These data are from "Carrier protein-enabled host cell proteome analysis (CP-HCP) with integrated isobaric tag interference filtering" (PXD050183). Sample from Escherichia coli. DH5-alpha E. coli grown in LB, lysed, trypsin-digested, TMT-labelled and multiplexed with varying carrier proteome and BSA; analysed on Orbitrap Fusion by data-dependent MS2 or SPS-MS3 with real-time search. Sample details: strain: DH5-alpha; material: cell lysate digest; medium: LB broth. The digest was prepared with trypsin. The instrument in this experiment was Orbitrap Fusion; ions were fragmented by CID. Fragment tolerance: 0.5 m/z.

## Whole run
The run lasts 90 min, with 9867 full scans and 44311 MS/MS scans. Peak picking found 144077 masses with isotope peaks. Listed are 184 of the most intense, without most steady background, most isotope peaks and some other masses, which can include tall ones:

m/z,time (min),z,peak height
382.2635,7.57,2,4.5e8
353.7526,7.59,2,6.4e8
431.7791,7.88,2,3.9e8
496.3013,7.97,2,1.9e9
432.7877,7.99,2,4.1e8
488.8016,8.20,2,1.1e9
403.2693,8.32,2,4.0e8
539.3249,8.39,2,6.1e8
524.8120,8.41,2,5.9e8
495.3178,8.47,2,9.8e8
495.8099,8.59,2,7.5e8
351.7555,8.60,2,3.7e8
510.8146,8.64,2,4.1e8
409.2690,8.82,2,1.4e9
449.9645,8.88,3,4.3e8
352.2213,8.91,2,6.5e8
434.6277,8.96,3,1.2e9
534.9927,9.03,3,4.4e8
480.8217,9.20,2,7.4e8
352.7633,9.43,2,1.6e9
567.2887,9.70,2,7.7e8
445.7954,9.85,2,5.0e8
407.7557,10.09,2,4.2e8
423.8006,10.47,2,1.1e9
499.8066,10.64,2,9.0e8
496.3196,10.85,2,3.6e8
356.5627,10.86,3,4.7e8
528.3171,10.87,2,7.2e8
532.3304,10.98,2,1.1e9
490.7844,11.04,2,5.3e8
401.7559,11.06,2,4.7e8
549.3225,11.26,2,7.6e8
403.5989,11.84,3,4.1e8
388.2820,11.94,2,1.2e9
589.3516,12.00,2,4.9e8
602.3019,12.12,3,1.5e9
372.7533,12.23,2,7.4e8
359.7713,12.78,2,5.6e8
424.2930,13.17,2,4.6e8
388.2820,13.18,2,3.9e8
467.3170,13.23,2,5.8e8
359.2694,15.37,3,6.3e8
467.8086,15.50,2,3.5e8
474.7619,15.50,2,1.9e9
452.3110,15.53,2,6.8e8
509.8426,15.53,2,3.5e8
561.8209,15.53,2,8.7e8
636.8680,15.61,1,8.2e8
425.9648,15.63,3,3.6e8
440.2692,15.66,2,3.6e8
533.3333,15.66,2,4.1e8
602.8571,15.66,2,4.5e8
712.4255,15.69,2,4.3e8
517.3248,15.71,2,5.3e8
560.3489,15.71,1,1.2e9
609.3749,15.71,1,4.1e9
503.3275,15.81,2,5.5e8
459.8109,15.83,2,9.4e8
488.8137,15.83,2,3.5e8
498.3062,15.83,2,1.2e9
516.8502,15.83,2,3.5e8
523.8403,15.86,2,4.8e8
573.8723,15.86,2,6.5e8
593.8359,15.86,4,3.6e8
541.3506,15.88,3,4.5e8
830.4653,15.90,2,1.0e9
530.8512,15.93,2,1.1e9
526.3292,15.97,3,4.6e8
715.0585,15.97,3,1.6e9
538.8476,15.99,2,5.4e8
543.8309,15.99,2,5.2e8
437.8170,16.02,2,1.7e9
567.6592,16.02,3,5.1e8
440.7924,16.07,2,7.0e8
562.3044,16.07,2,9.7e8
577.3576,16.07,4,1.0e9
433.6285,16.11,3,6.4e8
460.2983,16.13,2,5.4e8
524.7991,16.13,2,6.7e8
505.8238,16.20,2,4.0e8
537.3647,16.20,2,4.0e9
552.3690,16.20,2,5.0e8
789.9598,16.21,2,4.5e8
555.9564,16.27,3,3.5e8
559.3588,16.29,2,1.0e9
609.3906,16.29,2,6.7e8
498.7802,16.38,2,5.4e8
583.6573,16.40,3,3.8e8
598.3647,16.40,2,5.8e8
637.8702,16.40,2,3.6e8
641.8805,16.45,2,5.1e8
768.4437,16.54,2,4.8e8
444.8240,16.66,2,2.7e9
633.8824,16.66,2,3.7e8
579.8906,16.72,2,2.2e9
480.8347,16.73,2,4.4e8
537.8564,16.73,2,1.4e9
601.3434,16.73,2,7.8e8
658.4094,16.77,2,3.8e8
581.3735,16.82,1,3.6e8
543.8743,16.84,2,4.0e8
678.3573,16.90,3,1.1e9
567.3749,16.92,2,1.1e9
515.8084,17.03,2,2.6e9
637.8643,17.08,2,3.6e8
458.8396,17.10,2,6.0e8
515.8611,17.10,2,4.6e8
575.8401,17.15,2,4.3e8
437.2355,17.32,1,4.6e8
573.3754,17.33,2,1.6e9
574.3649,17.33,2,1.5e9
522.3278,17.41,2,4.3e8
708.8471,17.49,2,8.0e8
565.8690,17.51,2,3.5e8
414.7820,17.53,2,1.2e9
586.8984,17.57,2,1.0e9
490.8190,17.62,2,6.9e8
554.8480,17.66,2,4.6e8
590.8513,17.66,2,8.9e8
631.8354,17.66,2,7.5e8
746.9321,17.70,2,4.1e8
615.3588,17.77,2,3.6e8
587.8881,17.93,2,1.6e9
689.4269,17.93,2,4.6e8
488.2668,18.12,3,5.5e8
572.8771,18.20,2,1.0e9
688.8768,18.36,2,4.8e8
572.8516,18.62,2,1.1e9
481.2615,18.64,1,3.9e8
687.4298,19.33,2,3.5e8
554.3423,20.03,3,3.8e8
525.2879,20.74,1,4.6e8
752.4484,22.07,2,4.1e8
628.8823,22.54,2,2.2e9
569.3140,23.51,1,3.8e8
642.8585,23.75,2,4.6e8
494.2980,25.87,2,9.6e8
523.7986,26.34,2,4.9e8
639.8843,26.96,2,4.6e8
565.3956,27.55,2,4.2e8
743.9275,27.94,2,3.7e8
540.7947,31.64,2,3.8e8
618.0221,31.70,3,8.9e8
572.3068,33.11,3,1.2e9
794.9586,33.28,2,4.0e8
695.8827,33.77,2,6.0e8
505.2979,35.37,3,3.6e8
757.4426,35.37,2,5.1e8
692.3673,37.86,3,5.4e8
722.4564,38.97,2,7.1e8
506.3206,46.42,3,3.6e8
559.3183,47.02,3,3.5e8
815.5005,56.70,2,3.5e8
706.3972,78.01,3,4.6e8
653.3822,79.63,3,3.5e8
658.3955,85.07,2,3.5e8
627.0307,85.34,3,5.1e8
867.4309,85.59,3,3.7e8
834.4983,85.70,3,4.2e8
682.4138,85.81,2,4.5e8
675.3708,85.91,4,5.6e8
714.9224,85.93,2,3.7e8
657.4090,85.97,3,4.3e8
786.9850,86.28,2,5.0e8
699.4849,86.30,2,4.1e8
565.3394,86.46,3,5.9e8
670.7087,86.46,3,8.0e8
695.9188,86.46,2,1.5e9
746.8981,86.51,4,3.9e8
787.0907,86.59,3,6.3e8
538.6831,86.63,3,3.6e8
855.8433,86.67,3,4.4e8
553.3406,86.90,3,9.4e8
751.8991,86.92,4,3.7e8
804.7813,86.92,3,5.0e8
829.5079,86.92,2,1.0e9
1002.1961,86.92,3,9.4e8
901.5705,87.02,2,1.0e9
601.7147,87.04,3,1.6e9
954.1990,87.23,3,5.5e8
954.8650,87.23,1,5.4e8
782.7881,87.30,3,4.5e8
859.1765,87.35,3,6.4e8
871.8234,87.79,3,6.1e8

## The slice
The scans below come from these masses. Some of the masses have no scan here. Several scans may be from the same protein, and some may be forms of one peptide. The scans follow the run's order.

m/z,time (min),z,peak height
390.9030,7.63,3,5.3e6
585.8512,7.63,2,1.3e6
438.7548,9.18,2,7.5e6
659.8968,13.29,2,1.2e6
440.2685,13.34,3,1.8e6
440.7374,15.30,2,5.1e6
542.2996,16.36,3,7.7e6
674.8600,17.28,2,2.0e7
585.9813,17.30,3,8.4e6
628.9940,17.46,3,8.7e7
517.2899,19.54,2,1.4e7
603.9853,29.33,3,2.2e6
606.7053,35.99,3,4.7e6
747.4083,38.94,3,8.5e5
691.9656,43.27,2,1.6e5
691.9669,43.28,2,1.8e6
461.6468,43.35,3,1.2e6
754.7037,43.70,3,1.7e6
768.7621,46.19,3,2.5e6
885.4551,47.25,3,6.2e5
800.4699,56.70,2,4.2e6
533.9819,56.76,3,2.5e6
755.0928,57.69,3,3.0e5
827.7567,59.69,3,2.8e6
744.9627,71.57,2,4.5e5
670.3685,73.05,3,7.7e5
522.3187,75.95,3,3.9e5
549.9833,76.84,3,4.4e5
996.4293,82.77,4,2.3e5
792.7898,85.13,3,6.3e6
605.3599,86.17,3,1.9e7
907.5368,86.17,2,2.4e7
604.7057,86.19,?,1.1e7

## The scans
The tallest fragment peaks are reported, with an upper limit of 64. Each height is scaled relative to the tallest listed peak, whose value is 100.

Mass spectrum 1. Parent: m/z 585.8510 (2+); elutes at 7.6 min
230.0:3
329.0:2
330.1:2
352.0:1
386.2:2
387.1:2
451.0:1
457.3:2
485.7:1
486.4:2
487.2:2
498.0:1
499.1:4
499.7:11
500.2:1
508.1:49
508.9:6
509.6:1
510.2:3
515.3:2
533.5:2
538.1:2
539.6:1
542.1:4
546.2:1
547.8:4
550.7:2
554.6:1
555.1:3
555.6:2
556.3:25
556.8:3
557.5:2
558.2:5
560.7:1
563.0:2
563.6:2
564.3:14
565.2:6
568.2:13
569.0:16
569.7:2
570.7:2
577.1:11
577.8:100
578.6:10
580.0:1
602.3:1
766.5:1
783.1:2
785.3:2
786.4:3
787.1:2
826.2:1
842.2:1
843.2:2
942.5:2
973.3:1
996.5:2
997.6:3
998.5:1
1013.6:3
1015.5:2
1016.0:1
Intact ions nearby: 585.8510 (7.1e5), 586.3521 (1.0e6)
Top hit: (+229.16)-VQTARPNR
How sure: probable, 90%
Other possibilities: n/a
Fragment matches:
542.1  y4
457.3  b2
558.2  b3
785.3  b5
996.5  b7
577.8  precursor-17^2

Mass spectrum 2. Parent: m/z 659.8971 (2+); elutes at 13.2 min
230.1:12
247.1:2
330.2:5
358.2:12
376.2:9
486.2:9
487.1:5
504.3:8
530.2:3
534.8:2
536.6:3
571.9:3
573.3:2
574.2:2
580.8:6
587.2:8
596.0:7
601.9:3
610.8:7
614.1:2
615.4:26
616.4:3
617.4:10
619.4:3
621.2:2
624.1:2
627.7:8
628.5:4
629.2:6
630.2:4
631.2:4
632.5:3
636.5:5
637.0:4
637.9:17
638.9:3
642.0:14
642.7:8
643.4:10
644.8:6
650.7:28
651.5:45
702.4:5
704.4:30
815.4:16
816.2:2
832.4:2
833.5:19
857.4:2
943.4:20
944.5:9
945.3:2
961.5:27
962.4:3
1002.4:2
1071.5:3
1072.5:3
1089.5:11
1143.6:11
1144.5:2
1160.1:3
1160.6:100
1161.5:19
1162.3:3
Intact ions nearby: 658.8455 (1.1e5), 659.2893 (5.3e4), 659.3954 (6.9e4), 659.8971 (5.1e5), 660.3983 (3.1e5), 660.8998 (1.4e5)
Top hit: (+229.16)-QQESLQK(+229.16)
How sure: secure, 99%
Other possibilities: n/a
Fragment matches:
376.2  y1
504.3  y2
617.4  y3
704.4  y4
833.5  y5
961.5  y6
358.2  b1
486.2  b2
615.4  b3
702.4  b4
815.4  b5
943.4  b6
330.2  a1
587.2  a3
650.7  precursor-18^2
616.4  b3 13C
816.2  b5 13C
962.4  y6 13C

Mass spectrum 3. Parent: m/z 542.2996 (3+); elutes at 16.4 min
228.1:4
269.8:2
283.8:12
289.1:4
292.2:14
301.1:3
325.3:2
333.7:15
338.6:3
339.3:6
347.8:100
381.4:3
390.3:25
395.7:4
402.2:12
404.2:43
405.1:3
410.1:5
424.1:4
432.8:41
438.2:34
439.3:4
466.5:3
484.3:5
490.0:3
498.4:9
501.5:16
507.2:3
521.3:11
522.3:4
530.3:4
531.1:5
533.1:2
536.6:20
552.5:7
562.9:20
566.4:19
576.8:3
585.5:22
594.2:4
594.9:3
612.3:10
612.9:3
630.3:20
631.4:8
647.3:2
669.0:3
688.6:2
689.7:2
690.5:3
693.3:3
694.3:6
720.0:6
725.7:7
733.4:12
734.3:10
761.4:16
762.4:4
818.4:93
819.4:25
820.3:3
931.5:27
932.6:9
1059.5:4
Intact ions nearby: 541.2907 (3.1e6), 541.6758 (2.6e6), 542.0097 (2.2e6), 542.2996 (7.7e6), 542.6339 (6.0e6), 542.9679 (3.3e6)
Top hit: (+229.16)-AHQQIGMEVLNR
How sure: secure, 99%
Other possibilities: n/a
Fragment matches:
289.1  y2
402.2  y3
630.3  y5
761.4  y6
818.4  y7
931.5  y8
466.5  y8^2
1059.5  y9
530.3  y9^2
594.2  y10^2
301.1  b1
438.2  b2
566.4  b3
283.8  b3^2
694.3  b4
347.8  b4^2
404.2  b5^2
432.8  b6^2
498.4  b7^2
562.9  b8^2
669.0  b10^2
484.3  y4-17
521.3  y9-18^2
585.5  y10-18^2
612.3  b9^2 or y5-18
536.6  precursor-18^3
439.3  b2 13C
631.4  y5 13C
762.4  y6 13C
819.4  y7 13C
932.6  y8 13C

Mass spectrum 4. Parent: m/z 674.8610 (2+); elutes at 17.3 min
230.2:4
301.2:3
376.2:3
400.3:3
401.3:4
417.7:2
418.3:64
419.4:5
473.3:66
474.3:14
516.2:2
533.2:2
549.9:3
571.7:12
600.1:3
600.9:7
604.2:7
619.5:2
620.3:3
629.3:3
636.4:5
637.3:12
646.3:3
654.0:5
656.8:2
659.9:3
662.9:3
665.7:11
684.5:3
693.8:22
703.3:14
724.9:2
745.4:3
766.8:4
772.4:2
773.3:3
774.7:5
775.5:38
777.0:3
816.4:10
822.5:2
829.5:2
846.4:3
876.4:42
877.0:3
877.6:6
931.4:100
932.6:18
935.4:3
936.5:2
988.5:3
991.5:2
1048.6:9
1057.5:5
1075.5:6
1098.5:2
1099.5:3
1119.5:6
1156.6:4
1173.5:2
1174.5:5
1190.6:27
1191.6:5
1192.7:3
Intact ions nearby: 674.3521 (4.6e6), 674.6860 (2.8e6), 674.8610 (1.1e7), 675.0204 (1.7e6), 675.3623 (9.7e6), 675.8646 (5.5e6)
Top hit: (+229.16)-AGDMVIDGSVR
How sure: secure, 99%
Other possibilities: n/a
Fragment matches:
418.3  y4
533.2  y5
646.3  y6
745.4  y7
876.4  y8
991.5  y9
1048.6  y10
301.2  b1
473.3  b3
604.2  b4
703.3  b5
816.4  b6
931.4  b7
988.5  b8
1075.5  b9
1174.5  b10
401.3  y4-17
629.3  y6-17
1057.5  b9-18
1156.6  b10-18
665.7  precursor-18^2
419.4  y4 13C
474.3  b3 13C
932.6  b7 13C

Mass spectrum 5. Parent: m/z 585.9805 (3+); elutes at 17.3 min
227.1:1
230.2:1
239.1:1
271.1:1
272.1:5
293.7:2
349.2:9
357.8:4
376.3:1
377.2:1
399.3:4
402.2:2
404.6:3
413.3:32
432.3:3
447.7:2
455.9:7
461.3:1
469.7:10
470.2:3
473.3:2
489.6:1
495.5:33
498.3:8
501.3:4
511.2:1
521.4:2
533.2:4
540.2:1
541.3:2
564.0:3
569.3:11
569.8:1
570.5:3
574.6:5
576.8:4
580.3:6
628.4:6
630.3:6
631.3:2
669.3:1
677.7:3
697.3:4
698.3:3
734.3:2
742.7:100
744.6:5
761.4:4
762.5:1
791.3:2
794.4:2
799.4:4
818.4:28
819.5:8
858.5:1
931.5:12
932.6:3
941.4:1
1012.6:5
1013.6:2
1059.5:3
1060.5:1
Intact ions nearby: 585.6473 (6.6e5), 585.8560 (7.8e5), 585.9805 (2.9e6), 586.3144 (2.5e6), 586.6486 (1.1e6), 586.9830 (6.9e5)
Compared with scan 3, this peptide measures about 131.04 Da heavier. The peaks in common include that scan's y3, y5, y6, y7, y8 and y9. Moved by the same mass, divided by the ion's charge: scan 3's b1 to 432.3 (b2 here), b2 to 569.3 (b3 here), b3 to 697.3 (b4 here), b3^2 to 349.2 (b4^2 here), b4^2 to 413.3 (b5^2 here).
Top hit: (+229.16)-MAHQQIGMEVLNR
How sure: secure, 99%
Other possibilities: n/a
Fragment matches:
402.2  y3
501.3  y4
630.3  y5
761.4  y6
818.4  y7
931.5  y8
1059.5  y9
432.3  b2
569.3  b3
697.3  b4
349.2  b4^2
413.3  b5^2
469.7  b6^2
498.3  b7^2
628.4  b9^2
677.7  b10^2
272.1  y2-17
541.3  a3
631.3  y5 13C
762.5  y6 13C
819.5  y7 13C
932.6  y8 13C
1060.5  y9 13C

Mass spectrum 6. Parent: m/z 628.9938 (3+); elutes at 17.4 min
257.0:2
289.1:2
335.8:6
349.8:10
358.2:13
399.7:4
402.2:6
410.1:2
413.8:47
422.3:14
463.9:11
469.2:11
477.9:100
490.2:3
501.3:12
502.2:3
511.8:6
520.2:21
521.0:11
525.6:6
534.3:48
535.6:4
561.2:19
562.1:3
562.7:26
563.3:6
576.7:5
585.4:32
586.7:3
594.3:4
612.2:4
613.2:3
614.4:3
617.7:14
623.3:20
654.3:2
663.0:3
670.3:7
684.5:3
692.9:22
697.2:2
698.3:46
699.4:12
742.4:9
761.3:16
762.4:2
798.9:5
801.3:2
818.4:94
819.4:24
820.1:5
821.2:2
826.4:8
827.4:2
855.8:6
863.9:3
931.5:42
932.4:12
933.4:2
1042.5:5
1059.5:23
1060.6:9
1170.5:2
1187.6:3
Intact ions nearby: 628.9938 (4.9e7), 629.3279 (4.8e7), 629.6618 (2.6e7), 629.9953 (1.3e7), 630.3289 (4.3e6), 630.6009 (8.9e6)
Compared with scan 5, this peptide measures about 129.04 Da heavier. Recurring here: scan 5's y3, y4, y6, y7, y8 and y9. Moved by the same mass, divided by the ion's charge: that scan's b2 to 561.2 (b3 here), b4 to 826.4 (b5 here), b4^2 to 413.8 (b5^2 here), b5^2 to 477.9 (b6^2 here), b6^2 to 534.3 (b7^2 here).
Top hit: (+229.16)-EMAHQQIGMEVLNR
How sure: secure, 99%
Other possibilities: n/a
Fragment matches:
289.1  y2
402.2  y3
501.3  y4
761.3  y6
818.4  y7
931.5  y8
1059.5  y9
1187.6  y10
594.3  y10^2
663.0  y11^2
490.2  b2
561.2  b3
349.8  b4^2
826.4  b5
413.8  b5^2
477.9  b6^2
534.3  b7^2
562.7  b8^2
692.9  b10^2
742.4  b11^2
798.9  b12^2
855.8  b13^2
1042.5  y9-17
585.4  y10-18^2
670.3  a4
698.3  b4 or y12^2
623.3  precursor-18^3
502.2  y4 13C
562.1  b3 13C
762.4  y6 13C
819.4  y7 13C
827.4  b5 13C
932.4  y8 13C
1060.6  y9 13C

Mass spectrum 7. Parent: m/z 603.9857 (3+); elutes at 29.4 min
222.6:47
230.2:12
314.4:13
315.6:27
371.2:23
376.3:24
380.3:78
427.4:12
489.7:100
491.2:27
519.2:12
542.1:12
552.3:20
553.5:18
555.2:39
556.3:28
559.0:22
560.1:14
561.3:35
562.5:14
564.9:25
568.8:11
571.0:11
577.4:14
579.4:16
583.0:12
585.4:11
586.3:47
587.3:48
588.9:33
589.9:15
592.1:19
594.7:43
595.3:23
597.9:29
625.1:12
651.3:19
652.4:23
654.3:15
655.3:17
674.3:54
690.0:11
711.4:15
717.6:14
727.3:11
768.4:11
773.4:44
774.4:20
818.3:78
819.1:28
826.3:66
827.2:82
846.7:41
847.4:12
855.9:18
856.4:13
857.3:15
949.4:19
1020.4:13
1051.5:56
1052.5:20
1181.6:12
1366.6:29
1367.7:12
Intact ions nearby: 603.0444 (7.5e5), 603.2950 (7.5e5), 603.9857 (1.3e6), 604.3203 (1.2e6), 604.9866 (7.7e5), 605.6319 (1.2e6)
Top hit: (+229.16)-AMEIVYDEADLRR
How sure: secure, 99%
Other possibilities: n/a
Fragment matches:
222.6  y3^2
315.6  y5^2
380.3  y6^2
519.2  y8^2
568.8  y9^2
625.1  y10^2
690.0  y11^2
561.3  b3
674.3  b4
773.4  b5
1051.5  b7
1366.6  b10
818.3  b12^2
371.2  y6-18^2
856.4  y7-18
857.3  y7-17
1020.4  y8-17
774.4  b5 13C
1052.5  b7 13C
1367.7  b10 13C

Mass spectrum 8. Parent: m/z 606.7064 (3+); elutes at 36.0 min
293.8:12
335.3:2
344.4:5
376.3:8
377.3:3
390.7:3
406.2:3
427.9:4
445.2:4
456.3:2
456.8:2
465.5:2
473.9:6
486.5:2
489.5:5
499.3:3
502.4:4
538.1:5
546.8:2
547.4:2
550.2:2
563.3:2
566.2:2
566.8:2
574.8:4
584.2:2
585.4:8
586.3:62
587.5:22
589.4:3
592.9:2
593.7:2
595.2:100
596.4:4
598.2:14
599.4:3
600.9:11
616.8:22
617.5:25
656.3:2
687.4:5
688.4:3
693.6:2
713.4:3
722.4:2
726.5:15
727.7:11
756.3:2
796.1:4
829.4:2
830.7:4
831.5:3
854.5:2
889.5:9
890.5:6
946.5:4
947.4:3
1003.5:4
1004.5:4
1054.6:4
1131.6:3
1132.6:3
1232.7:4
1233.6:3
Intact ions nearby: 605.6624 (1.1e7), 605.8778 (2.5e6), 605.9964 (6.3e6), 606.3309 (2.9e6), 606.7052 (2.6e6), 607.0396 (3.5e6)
Top hit: (+229.16)-GVIVQYGGQTPLK(+229.16)
How sure: secure, 99%
Other possibilities: n/a
Fragment matches:
376.3  y1
489.5  y2
586.3  y3
293.8  y3^2
687.4  y4
499.3  b3
598.2  b4
726.5  b5
889.5  b6
946.5  b7
473.9  b7^2
1003.5  b8
502.4  b8^2
1131.6  b9
1232.7  b10
616.8  b10^2
656.3  b11-18^2
600.9  precursor-18^3
377.3  y1 13C
587.5  y3 13C
599.4  b4 13C
688.4  y4 13C
890.5  b6 13C
947.4  b7 13C
1233.6  b10 13C

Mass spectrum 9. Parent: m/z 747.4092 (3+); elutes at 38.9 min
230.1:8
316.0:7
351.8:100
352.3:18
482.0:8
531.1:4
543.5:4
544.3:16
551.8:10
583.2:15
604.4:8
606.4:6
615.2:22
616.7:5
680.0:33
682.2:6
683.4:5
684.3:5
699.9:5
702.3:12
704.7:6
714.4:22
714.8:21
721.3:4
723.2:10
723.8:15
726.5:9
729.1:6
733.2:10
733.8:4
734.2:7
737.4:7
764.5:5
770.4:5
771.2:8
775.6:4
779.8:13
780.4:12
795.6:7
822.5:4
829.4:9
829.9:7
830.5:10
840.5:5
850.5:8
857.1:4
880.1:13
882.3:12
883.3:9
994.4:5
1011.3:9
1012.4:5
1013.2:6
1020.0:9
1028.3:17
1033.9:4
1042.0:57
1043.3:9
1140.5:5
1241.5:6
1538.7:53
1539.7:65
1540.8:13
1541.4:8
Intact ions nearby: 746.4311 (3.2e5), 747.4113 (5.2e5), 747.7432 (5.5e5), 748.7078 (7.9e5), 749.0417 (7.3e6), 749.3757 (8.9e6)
Top hit: (+229.16)-K(+229.16)DPSLTEESLVTFC(+57.02)R
How sure: secure, 99%
Other possibilities: n/a
Fragment matches:
482.0  y3
583.2  y4
682.2  y5
882.3  y7
1011.3  y8
1140.5  y9
1241.5  y10
721.3  y12^2
1538.7  y13
702.3  b2
351.8  b2^2
615.2  b7^2
680.0  b8^2
723.8  b9^2
779.8  b10^2
829.4  b11^2
880.1  b12^2
1033.9  b14^2
994.4  y8-17
684.3  b2-18
606.4  b7-18^2
714.4  b9-18^2
883.3  y7 13C
1012.4  y8 13C

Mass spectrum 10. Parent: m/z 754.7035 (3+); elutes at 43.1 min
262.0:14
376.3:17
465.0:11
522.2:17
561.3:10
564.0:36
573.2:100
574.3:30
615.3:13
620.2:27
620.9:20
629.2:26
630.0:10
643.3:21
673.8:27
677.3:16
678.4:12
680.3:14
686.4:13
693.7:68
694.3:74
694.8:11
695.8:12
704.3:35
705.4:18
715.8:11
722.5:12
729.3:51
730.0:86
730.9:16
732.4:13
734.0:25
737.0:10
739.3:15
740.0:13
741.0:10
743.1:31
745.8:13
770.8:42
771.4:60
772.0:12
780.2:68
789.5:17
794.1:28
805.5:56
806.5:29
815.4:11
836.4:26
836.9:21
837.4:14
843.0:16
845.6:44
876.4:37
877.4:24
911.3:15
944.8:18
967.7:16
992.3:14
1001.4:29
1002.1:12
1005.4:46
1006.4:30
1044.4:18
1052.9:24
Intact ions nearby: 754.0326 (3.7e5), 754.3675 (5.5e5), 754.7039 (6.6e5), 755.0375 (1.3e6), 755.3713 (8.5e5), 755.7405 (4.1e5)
Top hit: (+229.16)-FEHIGDDTLEATMPVDSR
How sure: secure, 99%
Other possibilities: n/a
Fragment matches:
262.0  y2
573.2  y5
704.3  y6
805.5  y7
876.4  y8
1005.4  y9
643.3  b3
522.2  b7^2
694.3  b10^2
729.3  b11^2
780.2  b12^2
845.6  b13^2
1001.4  b16^2
1044.4  b17^2
620.2  b9-18^2
836.4  b13-18^2
615.3  a3
629.2  b9^2 or y17^3
574.3  y5 13C
705.4  y6 13C
806.5  y7 13C
877.4  y8 13C
1006.4  y9 13C

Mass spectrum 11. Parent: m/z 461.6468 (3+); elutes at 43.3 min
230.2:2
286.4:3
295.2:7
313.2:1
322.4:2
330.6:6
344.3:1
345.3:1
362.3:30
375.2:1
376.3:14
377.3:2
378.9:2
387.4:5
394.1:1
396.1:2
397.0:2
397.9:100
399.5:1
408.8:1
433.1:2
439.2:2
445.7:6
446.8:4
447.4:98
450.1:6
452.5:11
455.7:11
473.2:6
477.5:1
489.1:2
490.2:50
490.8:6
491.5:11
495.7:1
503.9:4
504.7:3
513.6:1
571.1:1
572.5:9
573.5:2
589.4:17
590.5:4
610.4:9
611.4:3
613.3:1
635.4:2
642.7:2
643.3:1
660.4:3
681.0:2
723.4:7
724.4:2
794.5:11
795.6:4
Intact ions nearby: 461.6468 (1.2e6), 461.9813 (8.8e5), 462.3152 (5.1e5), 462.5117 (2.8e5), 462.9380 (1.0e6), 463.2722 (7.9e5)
Top hit: (+229.16)-APVILAVNK(+229.16)
How sure: secure, 99%
Other possibilities: n/a
Fragment matches:
376.3  y1
490.2  y2
589.4  y3
295.2  y3^2
660.4  y4
330.6  y4^2
387.4  y5^2
610.4  b4
723.4  b5
362.3  b5^2
794.5  b6
397.9  b6^2
447.4  b7^2
455.7  precursor-18^3
377.3  y1 13C
590.5  y3 13C
611.4  b4 13C
724.4  b5 13C
795.6  b6 13C

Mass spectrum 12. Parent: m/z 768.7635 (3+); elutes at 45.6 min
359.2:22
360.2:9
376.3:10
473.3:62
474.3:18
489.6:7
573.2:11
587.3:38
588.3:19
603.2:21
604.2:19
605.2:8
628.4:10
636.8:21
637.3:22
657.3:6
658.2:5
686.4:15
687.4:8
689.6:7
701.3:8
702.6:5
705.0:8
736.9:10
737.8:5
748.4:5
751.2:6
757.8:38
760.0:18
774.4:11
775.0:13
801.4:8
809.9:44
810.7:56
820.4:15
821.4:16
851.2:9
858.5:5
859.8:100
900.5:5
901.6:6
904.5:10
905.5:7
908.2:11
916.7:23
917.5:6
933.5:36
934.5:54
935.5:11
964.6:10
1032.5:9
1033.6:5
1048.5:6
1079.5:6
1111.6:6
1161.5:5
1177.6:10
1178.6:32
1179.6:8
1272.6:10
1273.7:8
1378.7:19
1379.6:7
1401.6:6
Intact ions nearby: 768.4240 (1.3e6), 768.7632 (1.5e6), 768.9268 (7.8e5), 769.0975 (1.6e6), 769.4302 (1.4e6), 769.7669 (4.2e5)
Top hit: (+229.16)-EIGVETGGSNVQFAVNPK(+229.16)
How sure: secure, 99%
Other possibilities: n/a
Fragment matches:
376.3  y1
473.3  y2
587.3  y3
686.4  y4
904.5  y6
1032.5  y7
359.2  b1
628.4  b4
858.5  b6
1272.6  b11
637.3  b11^2
701.3  b12^2
809.9  b14^2
859.8  b15^2
916.7  b16^2
964.6  y17-18^2
774.4  y13^2 or b13^2
474.3  y2 13C
588.3  y3 13C
687.4  y4 13C
905.5  y6 13C
1033.6  y7 13C
1273.7  b11 13C

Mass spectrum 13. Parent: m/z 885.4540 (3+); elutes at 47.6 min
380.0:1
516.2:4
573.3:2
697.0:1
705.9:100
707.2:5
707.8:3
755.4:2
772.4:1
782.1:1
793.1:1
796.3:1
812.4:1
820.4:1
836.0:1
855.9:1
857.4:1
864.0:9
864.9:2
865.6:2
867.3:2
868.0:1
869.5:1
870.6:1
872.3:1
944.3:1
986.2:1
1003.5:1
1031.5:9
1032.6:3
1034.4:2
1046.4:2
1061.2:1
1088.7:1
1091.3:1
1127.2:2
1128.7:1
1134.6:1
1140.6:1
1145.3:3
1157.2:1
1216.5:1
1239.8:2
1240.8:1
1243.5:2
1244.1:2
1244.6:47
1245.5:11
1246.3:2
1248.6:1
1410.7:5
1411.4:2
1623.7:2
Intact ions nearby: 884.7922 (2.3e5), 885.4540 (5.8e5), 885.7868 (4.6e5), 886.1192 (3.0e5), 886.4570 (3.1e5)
Top hit: (+229.16)-LVDDDDNEVPPGQPGELC(+57.02)VK(+229.16)
How sure: probable, 90%
Other possibilities: n/a
Fragment matches:
1031.5  y7
516.2  y7^2
1410.7  y11
705.9  y11^2
755.4  y12^2
1145.3  b8
1244.6  b9
1623.7  b13
1032.6  y7 13C
1245.5  b9 13C

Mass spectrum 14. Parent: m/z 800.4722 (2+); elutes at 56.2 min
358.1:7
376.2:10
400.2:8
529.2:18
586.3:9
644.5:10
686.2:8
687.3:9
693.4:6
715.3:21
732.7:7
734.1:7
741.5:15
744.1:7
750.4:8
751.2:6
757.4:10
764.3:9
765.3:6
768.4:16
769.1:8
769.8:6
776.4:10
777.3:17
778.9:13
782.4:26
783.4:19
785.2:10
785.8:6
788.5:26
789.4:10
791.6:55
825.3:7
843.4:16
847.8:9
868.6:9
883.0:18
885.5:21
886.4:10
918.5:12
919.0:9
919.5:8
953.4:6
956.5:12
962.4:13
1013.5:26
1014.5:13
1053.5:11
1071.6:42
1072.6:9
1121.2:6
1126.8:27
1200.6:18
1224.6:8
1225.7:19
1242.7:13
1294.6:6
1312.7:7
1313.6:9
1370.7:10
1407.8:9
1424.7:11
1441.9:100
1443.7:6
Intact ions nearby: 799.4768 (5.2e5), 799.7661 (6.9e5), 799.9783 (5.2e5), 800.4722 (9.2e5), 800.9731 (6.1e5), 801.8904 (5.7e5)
Top hit: (+229.16)-GLEGEQLGIVSLR
How sure: secure, 99%
Other possibilities: n/a
Fragment matches:
644.5  y6
757.4  y7
885.5  y8
1071.6  y10
1200.6  y11
1313.6  y12
400.2  b2
529.2  b3
586.3  b4
715.3  b5
843.4  b6
956.5  b7
1013.5  b8
1225.7  b10
1312.7  b11
358.1  y3-17
825.3  b6-18
1294.6  b11-18
1407.8  b12-18
687.3  a5
791.6  precursor-18^2
886.4  y8 13C
1014.5  b8 13C
1072.6  y10 13C

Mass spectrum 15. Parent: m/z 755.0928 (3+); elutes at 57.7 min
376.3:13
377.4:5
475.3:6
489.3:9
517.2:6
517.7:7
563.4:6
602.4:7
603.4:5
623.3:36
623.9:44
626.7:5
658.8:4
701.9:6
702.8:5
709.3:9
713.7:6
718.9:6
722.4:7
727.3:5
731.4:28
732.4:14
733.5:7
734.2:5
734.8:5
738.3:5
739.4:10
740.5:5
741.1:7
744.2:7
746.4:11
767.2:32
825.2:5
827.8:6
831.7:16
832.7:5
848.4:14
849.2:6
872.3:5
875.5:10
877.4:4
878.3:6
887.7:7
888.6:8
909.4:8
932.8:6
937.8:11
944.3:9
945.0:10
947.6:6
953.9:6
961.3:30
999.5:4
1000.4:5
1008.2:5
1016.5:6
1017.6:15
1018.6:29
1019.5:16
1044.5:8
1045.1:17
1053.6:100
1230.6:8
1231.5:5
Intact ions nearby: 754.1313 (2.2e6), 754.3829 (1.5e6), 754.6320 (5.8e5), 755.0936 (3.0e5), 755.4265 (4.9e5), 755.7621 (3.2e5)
Top hit: (+229.16)-LGYWQRPDATDEIIK(+229.16)
How sure: secure, 99%
Other possibilities: n/a
Fragment matches:
376.3  y1
489.3  y2
602.4  y3
731.4  y4
947.6  y6
1018.6  y7
1230.6  y9
961.3  y14^2
563.4  b3
877.4  b5
623.3  b8^2
658.8  b9^2
709.3  b10^2
767.2  b11^2
831.7  b12^2
945.0  b14^2
1016.5  b6-17
732.4  y4 13C
1019.5  y7 13C
1231.5  y9 13C

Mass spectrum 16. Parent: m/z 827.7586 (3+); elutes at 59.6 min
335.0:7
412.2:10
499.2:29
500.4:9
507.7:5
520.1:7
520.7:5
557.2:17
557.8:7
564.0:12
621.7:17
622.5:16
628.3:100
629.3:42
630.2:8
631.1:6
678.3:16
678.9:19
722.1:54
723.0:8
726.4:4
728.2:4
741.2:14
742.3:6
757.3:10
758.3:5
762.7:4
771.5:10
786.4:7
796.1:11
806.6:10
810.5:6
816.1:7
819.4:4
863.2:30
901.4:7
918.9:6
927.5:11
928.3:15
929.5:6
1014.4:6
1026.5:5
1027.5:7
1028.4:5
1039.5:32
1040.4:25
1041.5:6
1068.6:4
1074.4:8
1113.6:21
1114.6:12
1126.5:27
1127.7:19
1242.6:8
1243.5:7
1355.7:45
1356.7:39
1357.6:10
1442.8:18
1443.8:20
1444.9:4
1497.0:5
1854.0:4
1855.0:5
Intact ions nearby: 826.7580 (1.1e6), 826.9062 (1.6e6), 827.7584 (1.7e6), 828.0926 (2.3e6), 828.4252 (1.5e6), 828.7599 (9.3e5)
Top hit: (+229.16)-AEEAGVDLVEISPNAEPPVC(+57.02)R
How sure: secure, 99%
Other possibilities: n/a
Fragment matches:
628.3  y5
757.3  y6
1039.5  y9
520.1  y9^2
1126.5  y10
564.0  y10^2
1026.5  y19^2
786.4  b6
901.4  b7
1014.4  b8
1113.6  b9
557.2  b9^2
1242.6  b10
621.7  b10^2
1355.7  b11
678.3  b11^2
1442.8  b12
722.1  b12^2
863.2  b15^2
1854.0  b16
927.5  b16^2
1074.4  b19^2
412.2  b2-18
629.3  y5 13C
758.3  y6 13C
1040.4  y9 13C
1114.6  b9 13C
1243.5  b10 13C
1356.7  b11 13C
1443.8  b12 13C
1855.0  b16 13C

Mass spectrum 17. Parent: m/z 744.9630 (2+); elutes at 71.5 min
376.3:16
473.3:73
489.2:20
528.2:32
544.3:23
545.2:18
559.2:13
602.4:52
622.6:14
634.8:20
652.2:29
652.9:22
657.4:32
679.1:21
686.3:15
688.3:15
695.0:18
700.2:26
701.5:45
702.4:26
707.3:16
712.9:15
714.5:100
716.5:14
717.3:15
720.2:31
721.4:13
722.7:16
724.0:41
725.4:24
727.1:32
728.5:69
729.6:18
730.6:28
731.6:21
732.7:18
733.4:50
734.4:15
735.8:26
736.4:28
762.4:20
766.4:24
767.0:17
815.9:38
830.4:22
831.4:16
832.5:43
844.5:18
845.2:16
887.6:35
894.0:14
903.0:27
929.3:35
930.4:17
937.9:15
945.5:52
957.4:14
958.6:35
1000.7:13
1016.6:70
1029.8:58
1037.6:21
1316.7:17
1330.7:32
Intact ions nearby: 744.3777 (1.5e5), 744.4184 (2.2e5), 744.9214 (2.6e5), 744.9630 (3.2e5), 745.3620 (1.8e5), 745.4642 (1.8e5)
Top hit: (+229.16)-QMIMVLAPK(+229.16)
How sure: secure, 99%
Other possibilities: n/a
Fragment matches:
376.3  y1
473.3  y2
544.3  y3
657.4  y4
887.6  y6
1000.7  y7
489.2  b2
602.4  b3
733.4  b4
832.5  b5
945.5  b6
1016.6  b7
734.4  b4 13C

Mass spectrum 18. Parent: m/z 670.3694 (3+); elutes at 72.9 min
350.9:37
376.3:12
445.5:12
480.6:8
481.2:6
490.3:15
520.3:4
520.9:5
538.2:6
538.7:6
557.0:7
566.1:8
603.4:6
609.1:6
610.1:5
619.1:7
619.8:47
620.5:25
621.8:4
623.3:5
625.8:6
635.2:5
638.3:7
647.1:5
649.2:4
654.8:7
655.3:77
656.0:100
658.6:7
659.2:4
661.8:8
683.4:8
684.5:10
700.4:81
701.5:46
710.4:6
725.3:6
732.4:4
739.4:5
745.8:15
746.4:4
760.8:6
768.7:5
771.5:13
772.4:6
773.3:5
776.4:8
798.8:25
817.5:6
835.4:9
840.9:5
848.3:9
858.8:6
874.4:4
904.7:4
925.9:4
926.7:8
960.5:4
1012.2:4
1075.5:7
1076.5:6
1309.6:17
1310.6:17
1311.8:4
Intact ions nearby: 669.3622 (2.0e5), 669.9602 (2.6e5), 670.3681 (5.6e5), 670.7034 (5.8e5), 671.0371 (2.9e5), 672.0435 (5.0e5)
Top hit: (+229.16)-SAEQMLADYAPLNK(+229.16)
How sure: secure, 99%
Other possibilities: n/a
Fragment matches:
376.3  y1
490.3  y2
603.4  y3
700.4  y4
350.9  y4^2
771.5  y5
776.4  b5
445.5  b6^2
960.5  b7
1075.5  b8
619.8  b9^2
1309.6  b10
655.3  b10^2
817.5  b13^2
701.5  y4 13C
772.4  y5 13C

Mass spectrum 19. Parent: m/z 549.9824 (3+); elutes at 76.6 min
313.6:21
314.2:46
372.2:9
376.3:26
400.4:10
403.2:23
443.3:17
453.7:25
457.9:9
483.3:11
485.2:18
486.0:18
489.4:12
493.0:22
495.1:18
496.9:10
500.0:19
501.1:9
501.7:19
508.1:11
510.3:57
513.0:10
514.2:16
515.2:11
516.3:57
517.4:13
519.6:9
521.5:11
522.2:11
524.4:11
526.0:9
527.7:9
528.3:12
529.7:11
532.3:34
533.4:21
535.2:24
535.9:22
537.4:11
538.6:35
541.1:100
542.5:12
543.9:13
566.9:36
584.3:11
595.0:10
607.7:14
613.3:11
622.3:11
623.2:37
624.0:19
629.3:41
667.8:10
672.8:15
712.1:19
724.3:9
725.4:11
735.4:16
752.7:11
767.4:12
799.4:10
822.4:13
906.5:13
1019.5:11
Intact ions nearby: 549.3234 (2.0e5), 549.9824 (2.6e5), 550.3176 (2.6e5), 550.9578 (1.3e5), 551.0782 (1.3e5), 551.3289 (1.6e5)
Top hit: (+229.16)-GGYDINGLILVER
How sure: secure, 99%
Other possibilities: n/a
Fragment matches:
403.2  y3
516.3  y4
629.3  y5
799.4  y7
400.4  y7^2
622.3  b4
735.4  b5
906.5  b7
453.7  b7^2
1019.5  b8
510.3  b8^2
566.9  b9^2
623.2  b10^2
517.4  y4 13C

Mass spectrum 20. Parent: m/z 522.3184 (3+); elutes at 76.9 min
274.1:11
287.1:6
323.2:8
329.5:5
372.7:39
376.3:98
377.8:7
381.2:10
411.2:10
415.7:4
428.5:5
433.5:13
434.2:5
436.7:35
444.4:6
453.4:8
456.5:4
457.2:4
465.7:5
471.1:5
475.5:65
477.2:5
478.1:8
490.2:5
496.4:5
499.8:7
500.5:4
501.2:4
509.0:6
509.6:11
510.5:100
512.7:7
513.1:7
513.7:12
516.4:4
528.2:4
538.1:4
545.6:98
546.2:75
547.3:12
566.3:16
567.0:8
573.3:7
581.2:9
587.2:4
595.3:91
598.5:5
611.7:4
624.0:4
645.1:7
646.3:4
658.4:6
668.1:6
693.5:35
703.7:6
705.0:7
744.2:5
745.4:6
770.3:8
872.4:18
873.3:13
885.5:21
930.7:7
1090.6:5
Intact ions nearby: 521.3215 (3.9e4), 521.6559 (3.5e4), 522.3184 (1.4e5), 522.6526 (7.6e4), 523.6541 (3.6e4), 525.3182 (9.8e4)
Top hit: (+229.16)-GLMNVQFAVK(+229.16)
How sure: secure, 99%
Other possibilities: n/a
Fragment matches:
376.3  y1
475.5  y2
274.1  y3^2
693.5  y4
411.2  y5^2
287.1  b1
323.2  b4^2
372.7  b5^2
872.4  b6
436.7  b6^2
510.5  b7^2
1090.6  b8
545.6  b8^2
595.3  b9^2
873.3  b6 13C

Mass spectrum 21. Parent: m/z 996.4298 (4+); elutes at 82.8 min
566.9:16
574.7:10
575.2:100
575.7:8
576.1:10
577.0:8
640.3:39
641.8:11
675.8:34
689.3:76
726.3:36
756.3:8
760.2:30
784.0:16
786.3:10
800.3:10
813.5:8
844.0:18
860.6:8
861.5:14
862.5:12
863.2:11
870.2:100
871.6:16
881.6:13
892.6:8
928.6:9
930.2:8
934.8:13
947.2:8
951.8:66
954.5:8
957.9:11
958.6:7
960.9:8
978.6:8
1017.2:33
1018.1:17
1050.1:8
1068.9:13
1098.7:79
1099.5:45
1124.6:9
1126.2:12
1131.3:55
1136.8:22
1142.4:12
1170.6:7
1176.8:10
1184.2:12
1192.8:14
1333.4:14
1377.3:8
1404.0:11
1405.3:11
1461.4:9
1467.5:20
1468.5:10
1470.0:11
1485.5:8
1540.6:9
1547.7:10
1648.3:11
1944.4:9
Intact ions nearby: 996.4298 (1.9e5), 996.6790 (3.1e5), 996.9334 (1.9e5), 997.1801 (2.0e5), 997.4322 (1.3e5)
Top hit: (+229.16)-RVDTC(+57.02)AAEFATDTAYMYSTYEEEC(+57.02)EANPSTDR
How sure: secure, 99%
Other possibilities: n/a
Fragment matches:
575.2  y5
689.3  y6
760.2  y7
800.3  y13^2
861.5  b5
566.9  b8^2
640.3  b9^2
675.8  b10^2
726.3  b11^2
784.0  b12^2
870.2  b14^2
951.8  b15^2
1017.2  b16^2
1098.7  b17^2
1142.4  b18^2
1192.8  b19^2
1467.5  b23^2
1547.7  b24^2

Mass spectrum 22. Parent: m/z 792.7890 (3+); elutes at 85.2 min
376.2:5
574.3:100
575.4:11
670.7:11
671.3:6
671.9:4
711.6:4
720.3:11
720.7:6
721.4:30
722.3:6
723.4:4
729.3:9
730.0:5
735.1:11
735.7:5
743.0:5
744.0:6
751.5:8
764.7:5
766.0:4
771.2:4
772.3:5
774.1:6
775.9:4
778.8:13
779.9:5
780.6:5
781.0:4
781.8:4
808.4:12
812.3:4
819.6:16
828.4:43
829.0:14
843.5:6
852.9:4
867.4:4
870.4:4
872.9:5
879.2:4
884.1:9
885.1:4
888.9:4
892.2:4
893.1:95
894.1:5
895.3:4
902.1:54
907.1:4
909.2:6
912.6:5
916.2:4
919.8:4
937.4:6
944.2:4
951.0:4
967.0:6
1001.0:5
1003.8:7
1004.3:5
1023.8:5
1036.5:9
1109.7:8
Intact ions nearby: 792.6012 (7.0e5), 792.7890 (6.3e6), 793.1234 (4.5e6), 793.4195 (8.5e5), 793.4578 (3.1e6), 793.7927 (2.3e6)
Top hit: VK(+229.16)DDLQELAVVESFPTK(+229.16)
How sure: favoured, 80%
Other possibilities: n/a
Fragment matches:
376.2  y1
574.3  y3
721.4  y4
808.4  y5
937.4  y6
1036.5  y7
670.7  b10^2
720.3  b11^2
828.4  b13^2
902.1  b14^2
1001.0  b16^2
819.6  b13-18^2
893.1  b14-18^2
575.4  y3 13C
722.3  y4 13C

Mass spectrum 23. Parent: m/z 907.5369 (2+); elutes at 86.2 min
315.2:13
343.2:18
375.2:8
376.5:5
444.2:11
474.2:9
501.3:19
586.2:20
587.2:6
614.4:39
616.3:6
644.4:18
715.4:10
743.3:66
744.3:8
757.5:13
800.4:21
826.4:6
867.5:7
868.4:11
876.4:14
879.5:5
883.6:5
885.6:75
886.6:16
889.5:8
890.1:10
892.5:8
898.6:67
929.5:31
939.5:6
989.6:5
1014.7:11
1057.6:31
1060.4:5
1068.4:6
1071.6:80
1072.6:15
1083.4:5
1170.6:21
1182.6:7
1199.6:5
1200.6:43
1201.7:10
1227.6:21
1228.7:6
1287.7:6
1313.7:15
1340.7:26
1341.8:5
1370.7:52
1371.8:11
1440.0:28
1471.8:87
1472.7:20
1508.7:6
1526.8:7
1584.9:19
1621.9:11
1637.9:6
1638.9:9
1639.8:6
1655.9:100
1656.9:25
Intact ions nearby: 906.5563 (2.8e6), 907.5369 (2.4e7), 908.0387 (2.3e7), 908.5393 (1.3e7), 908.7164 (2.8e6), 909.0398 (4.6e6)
Relative to scan 14, this peptide measures about 214.13 Da heavier. The peaks in common include that scan's y6, y7, y8, y10, y11 and y12. Shifted by that mass: scan 14's b2 to 614.4 (b4 here), b3 to 743.3 (b5 here), b4 to 800.4 (b6 here), b5 to 929.5 (b7 here), b6 to 1057.6 (b8 here).
Top hit: (+229.16)-LTGLEGEQLGIVSLR
How sure: secure, 99%
Other possibilities: n/a
Fragment matches:
375.2  y3
474.2  y4
644.4  y6
757.5  y7
885.6  y8
1014.7  y9
1071.6  y10
1200.6  y11
1313.7  y12
1370.7  y13
1471.8  y14
343.2  b1
444.2  b2
501.3  b3
614.4  b4
743.3  b5
800.4  b6
929.5  b7
1057.6  b8
1170.6  b9
1227.6  b10
1340.7  b11
1526.8  b13
867.5  y8-18
1182.6  y11-18
1508.7  b13-18
1621.9  b14-18
315.2  a1
715.4  a5
1199.6  a10
898.6  precursor-18^2
744.3  b5 13C
886.6  y8 13C
1072.6  y10 13C
1201.7  y11 13C
1228.7  b10 13C
1341.8  b11 13C
1371.8  y13 13C
1472.7  y14 13C

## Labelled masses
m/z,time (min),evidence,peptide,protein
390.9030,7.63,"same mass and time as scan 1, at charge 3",(+229.16)-VQTARPNR,infC
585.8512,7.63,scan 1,(+229.16)-VQTARPNR,infC
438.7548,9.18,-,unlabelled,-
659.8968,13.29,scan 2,(+229.16)-QQESLQK(+229.16),carB
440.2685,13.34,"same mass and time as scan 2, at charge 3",(+229.16)-QQESLQK(+229.16),carB
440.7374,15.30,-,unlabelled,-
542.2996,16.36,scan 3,(+229.16)-AHQQIGMEVLNR,infC
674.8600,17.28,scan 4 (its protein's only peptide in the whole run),(+229.16)-AGDMVIDGSVR,atpH (rests on one peptide)
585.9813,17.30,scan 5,(+229.16)-MAHQQIGMEVLNR,infC
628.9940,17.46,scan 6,(+229.16)-EMAHQQIGMEVLNR,infC
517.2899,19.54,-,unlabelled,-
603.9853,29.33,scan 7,(+229.16)-AMEIVYDEADLRR,carB
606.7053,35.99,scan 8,(+229.16)-GVIVQYGGQTPLK(+229.16),carB
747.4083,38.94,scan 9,(+229.16)-K(+229.16)DPSLTEESLVTFC(+57.02)R,fadD
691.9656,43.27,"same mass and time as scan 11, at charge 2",(+229.16)-APVILAVNK(+229.16),era
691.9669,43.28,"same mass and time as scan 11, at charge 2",(+229.16)-APVILAVNK(+229.16),era
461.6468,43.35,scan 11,(+229.16)-APVILAVNK(+229.16),era
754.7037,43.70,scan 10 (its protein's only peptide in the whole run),(+229.16)-FEHIGDDTLEATMPVDSR,menI (rests on one peptide)
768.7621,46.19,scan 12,(+229.16)-EIGVETGGSNVQFAVNPK(+229.16),carB
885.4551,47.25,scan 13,(+229.16)-LVDDDDNEVPPGQPGELC(+57.02)VK(+229.16),fadD
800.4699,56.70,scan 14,(+229.16)-GLEGEQLGIVSLR,infC
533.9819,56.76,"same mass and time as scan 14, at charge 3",(+229.16)-GLEGEQLGIVSLR,infC
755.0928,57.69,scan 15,(+229.16)-LGYWQRPDATDEIIK(+229.16),fadD
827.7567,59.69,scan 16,(+229.16)-AEEAGVDLVEISPNAEPPVC(+57.02)R,infC
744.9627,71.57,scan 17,(+229.16)-QMIMVLAPK(+229.16),infC
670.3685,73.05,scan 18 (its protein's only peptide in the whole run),(+229.16)-SAEQMLADYAPLNK(+229.16),rsmC (rests on one peptide)
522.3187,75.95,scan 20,(+229.16)-GLMNVQFAVK(+229.16),carB
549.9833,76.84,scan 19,(+229.16)-GGYDINGLILVER,era
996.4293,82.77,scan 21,(+229.16)-RVDTC(+57.02)AAEFATDTAYMYSTYEEEC(+57.02)EANPSTDR,carB
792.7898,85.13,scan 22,VK(+229.16)DDLQELAVVESFPTK(+229.16) (uncertain),"infC, if the peptide is right"
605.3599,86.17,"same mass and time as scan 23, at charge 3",(+229.16)-LTGLEGEQLGIVSLR,infC
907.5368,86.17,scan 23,(+229.16)-LTGLEGEQLGIVSLR,infC
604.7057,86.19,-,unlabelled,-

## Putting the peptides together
- Scans 1, 3, 5, 6, 14, 16, 17 and 23: 8 peptides of Translation initiation factor IF-3 (infC, P0A709). These scans cover residues 7-14, 26-40, 46-66, 134-147 and 169-177 of its 180 residues. Scan 22 may belong here too.
- Scans 2, 7, 8, 12, 20 and 21: 6 peptides of Carbamoyl phosphate synthase large chain (carB, P63737). These scans cover residues 274-291, 391-397, 528-559, 637-649, 724-736 and 824-833 of its 1073 residues.
- Scans 9, 13 and 15: 3 peptides of Long-chain-fatty-acid--CoA ligase (fadD, P69451). These scans cover residues 391-410, 416-430 and 504-518 of its 561 residues.
- Scans 11 and 19: 2 peptides of GTPase Era (era, P58070). These scans cover residues 117-125 and 227-239 of its 301 residues.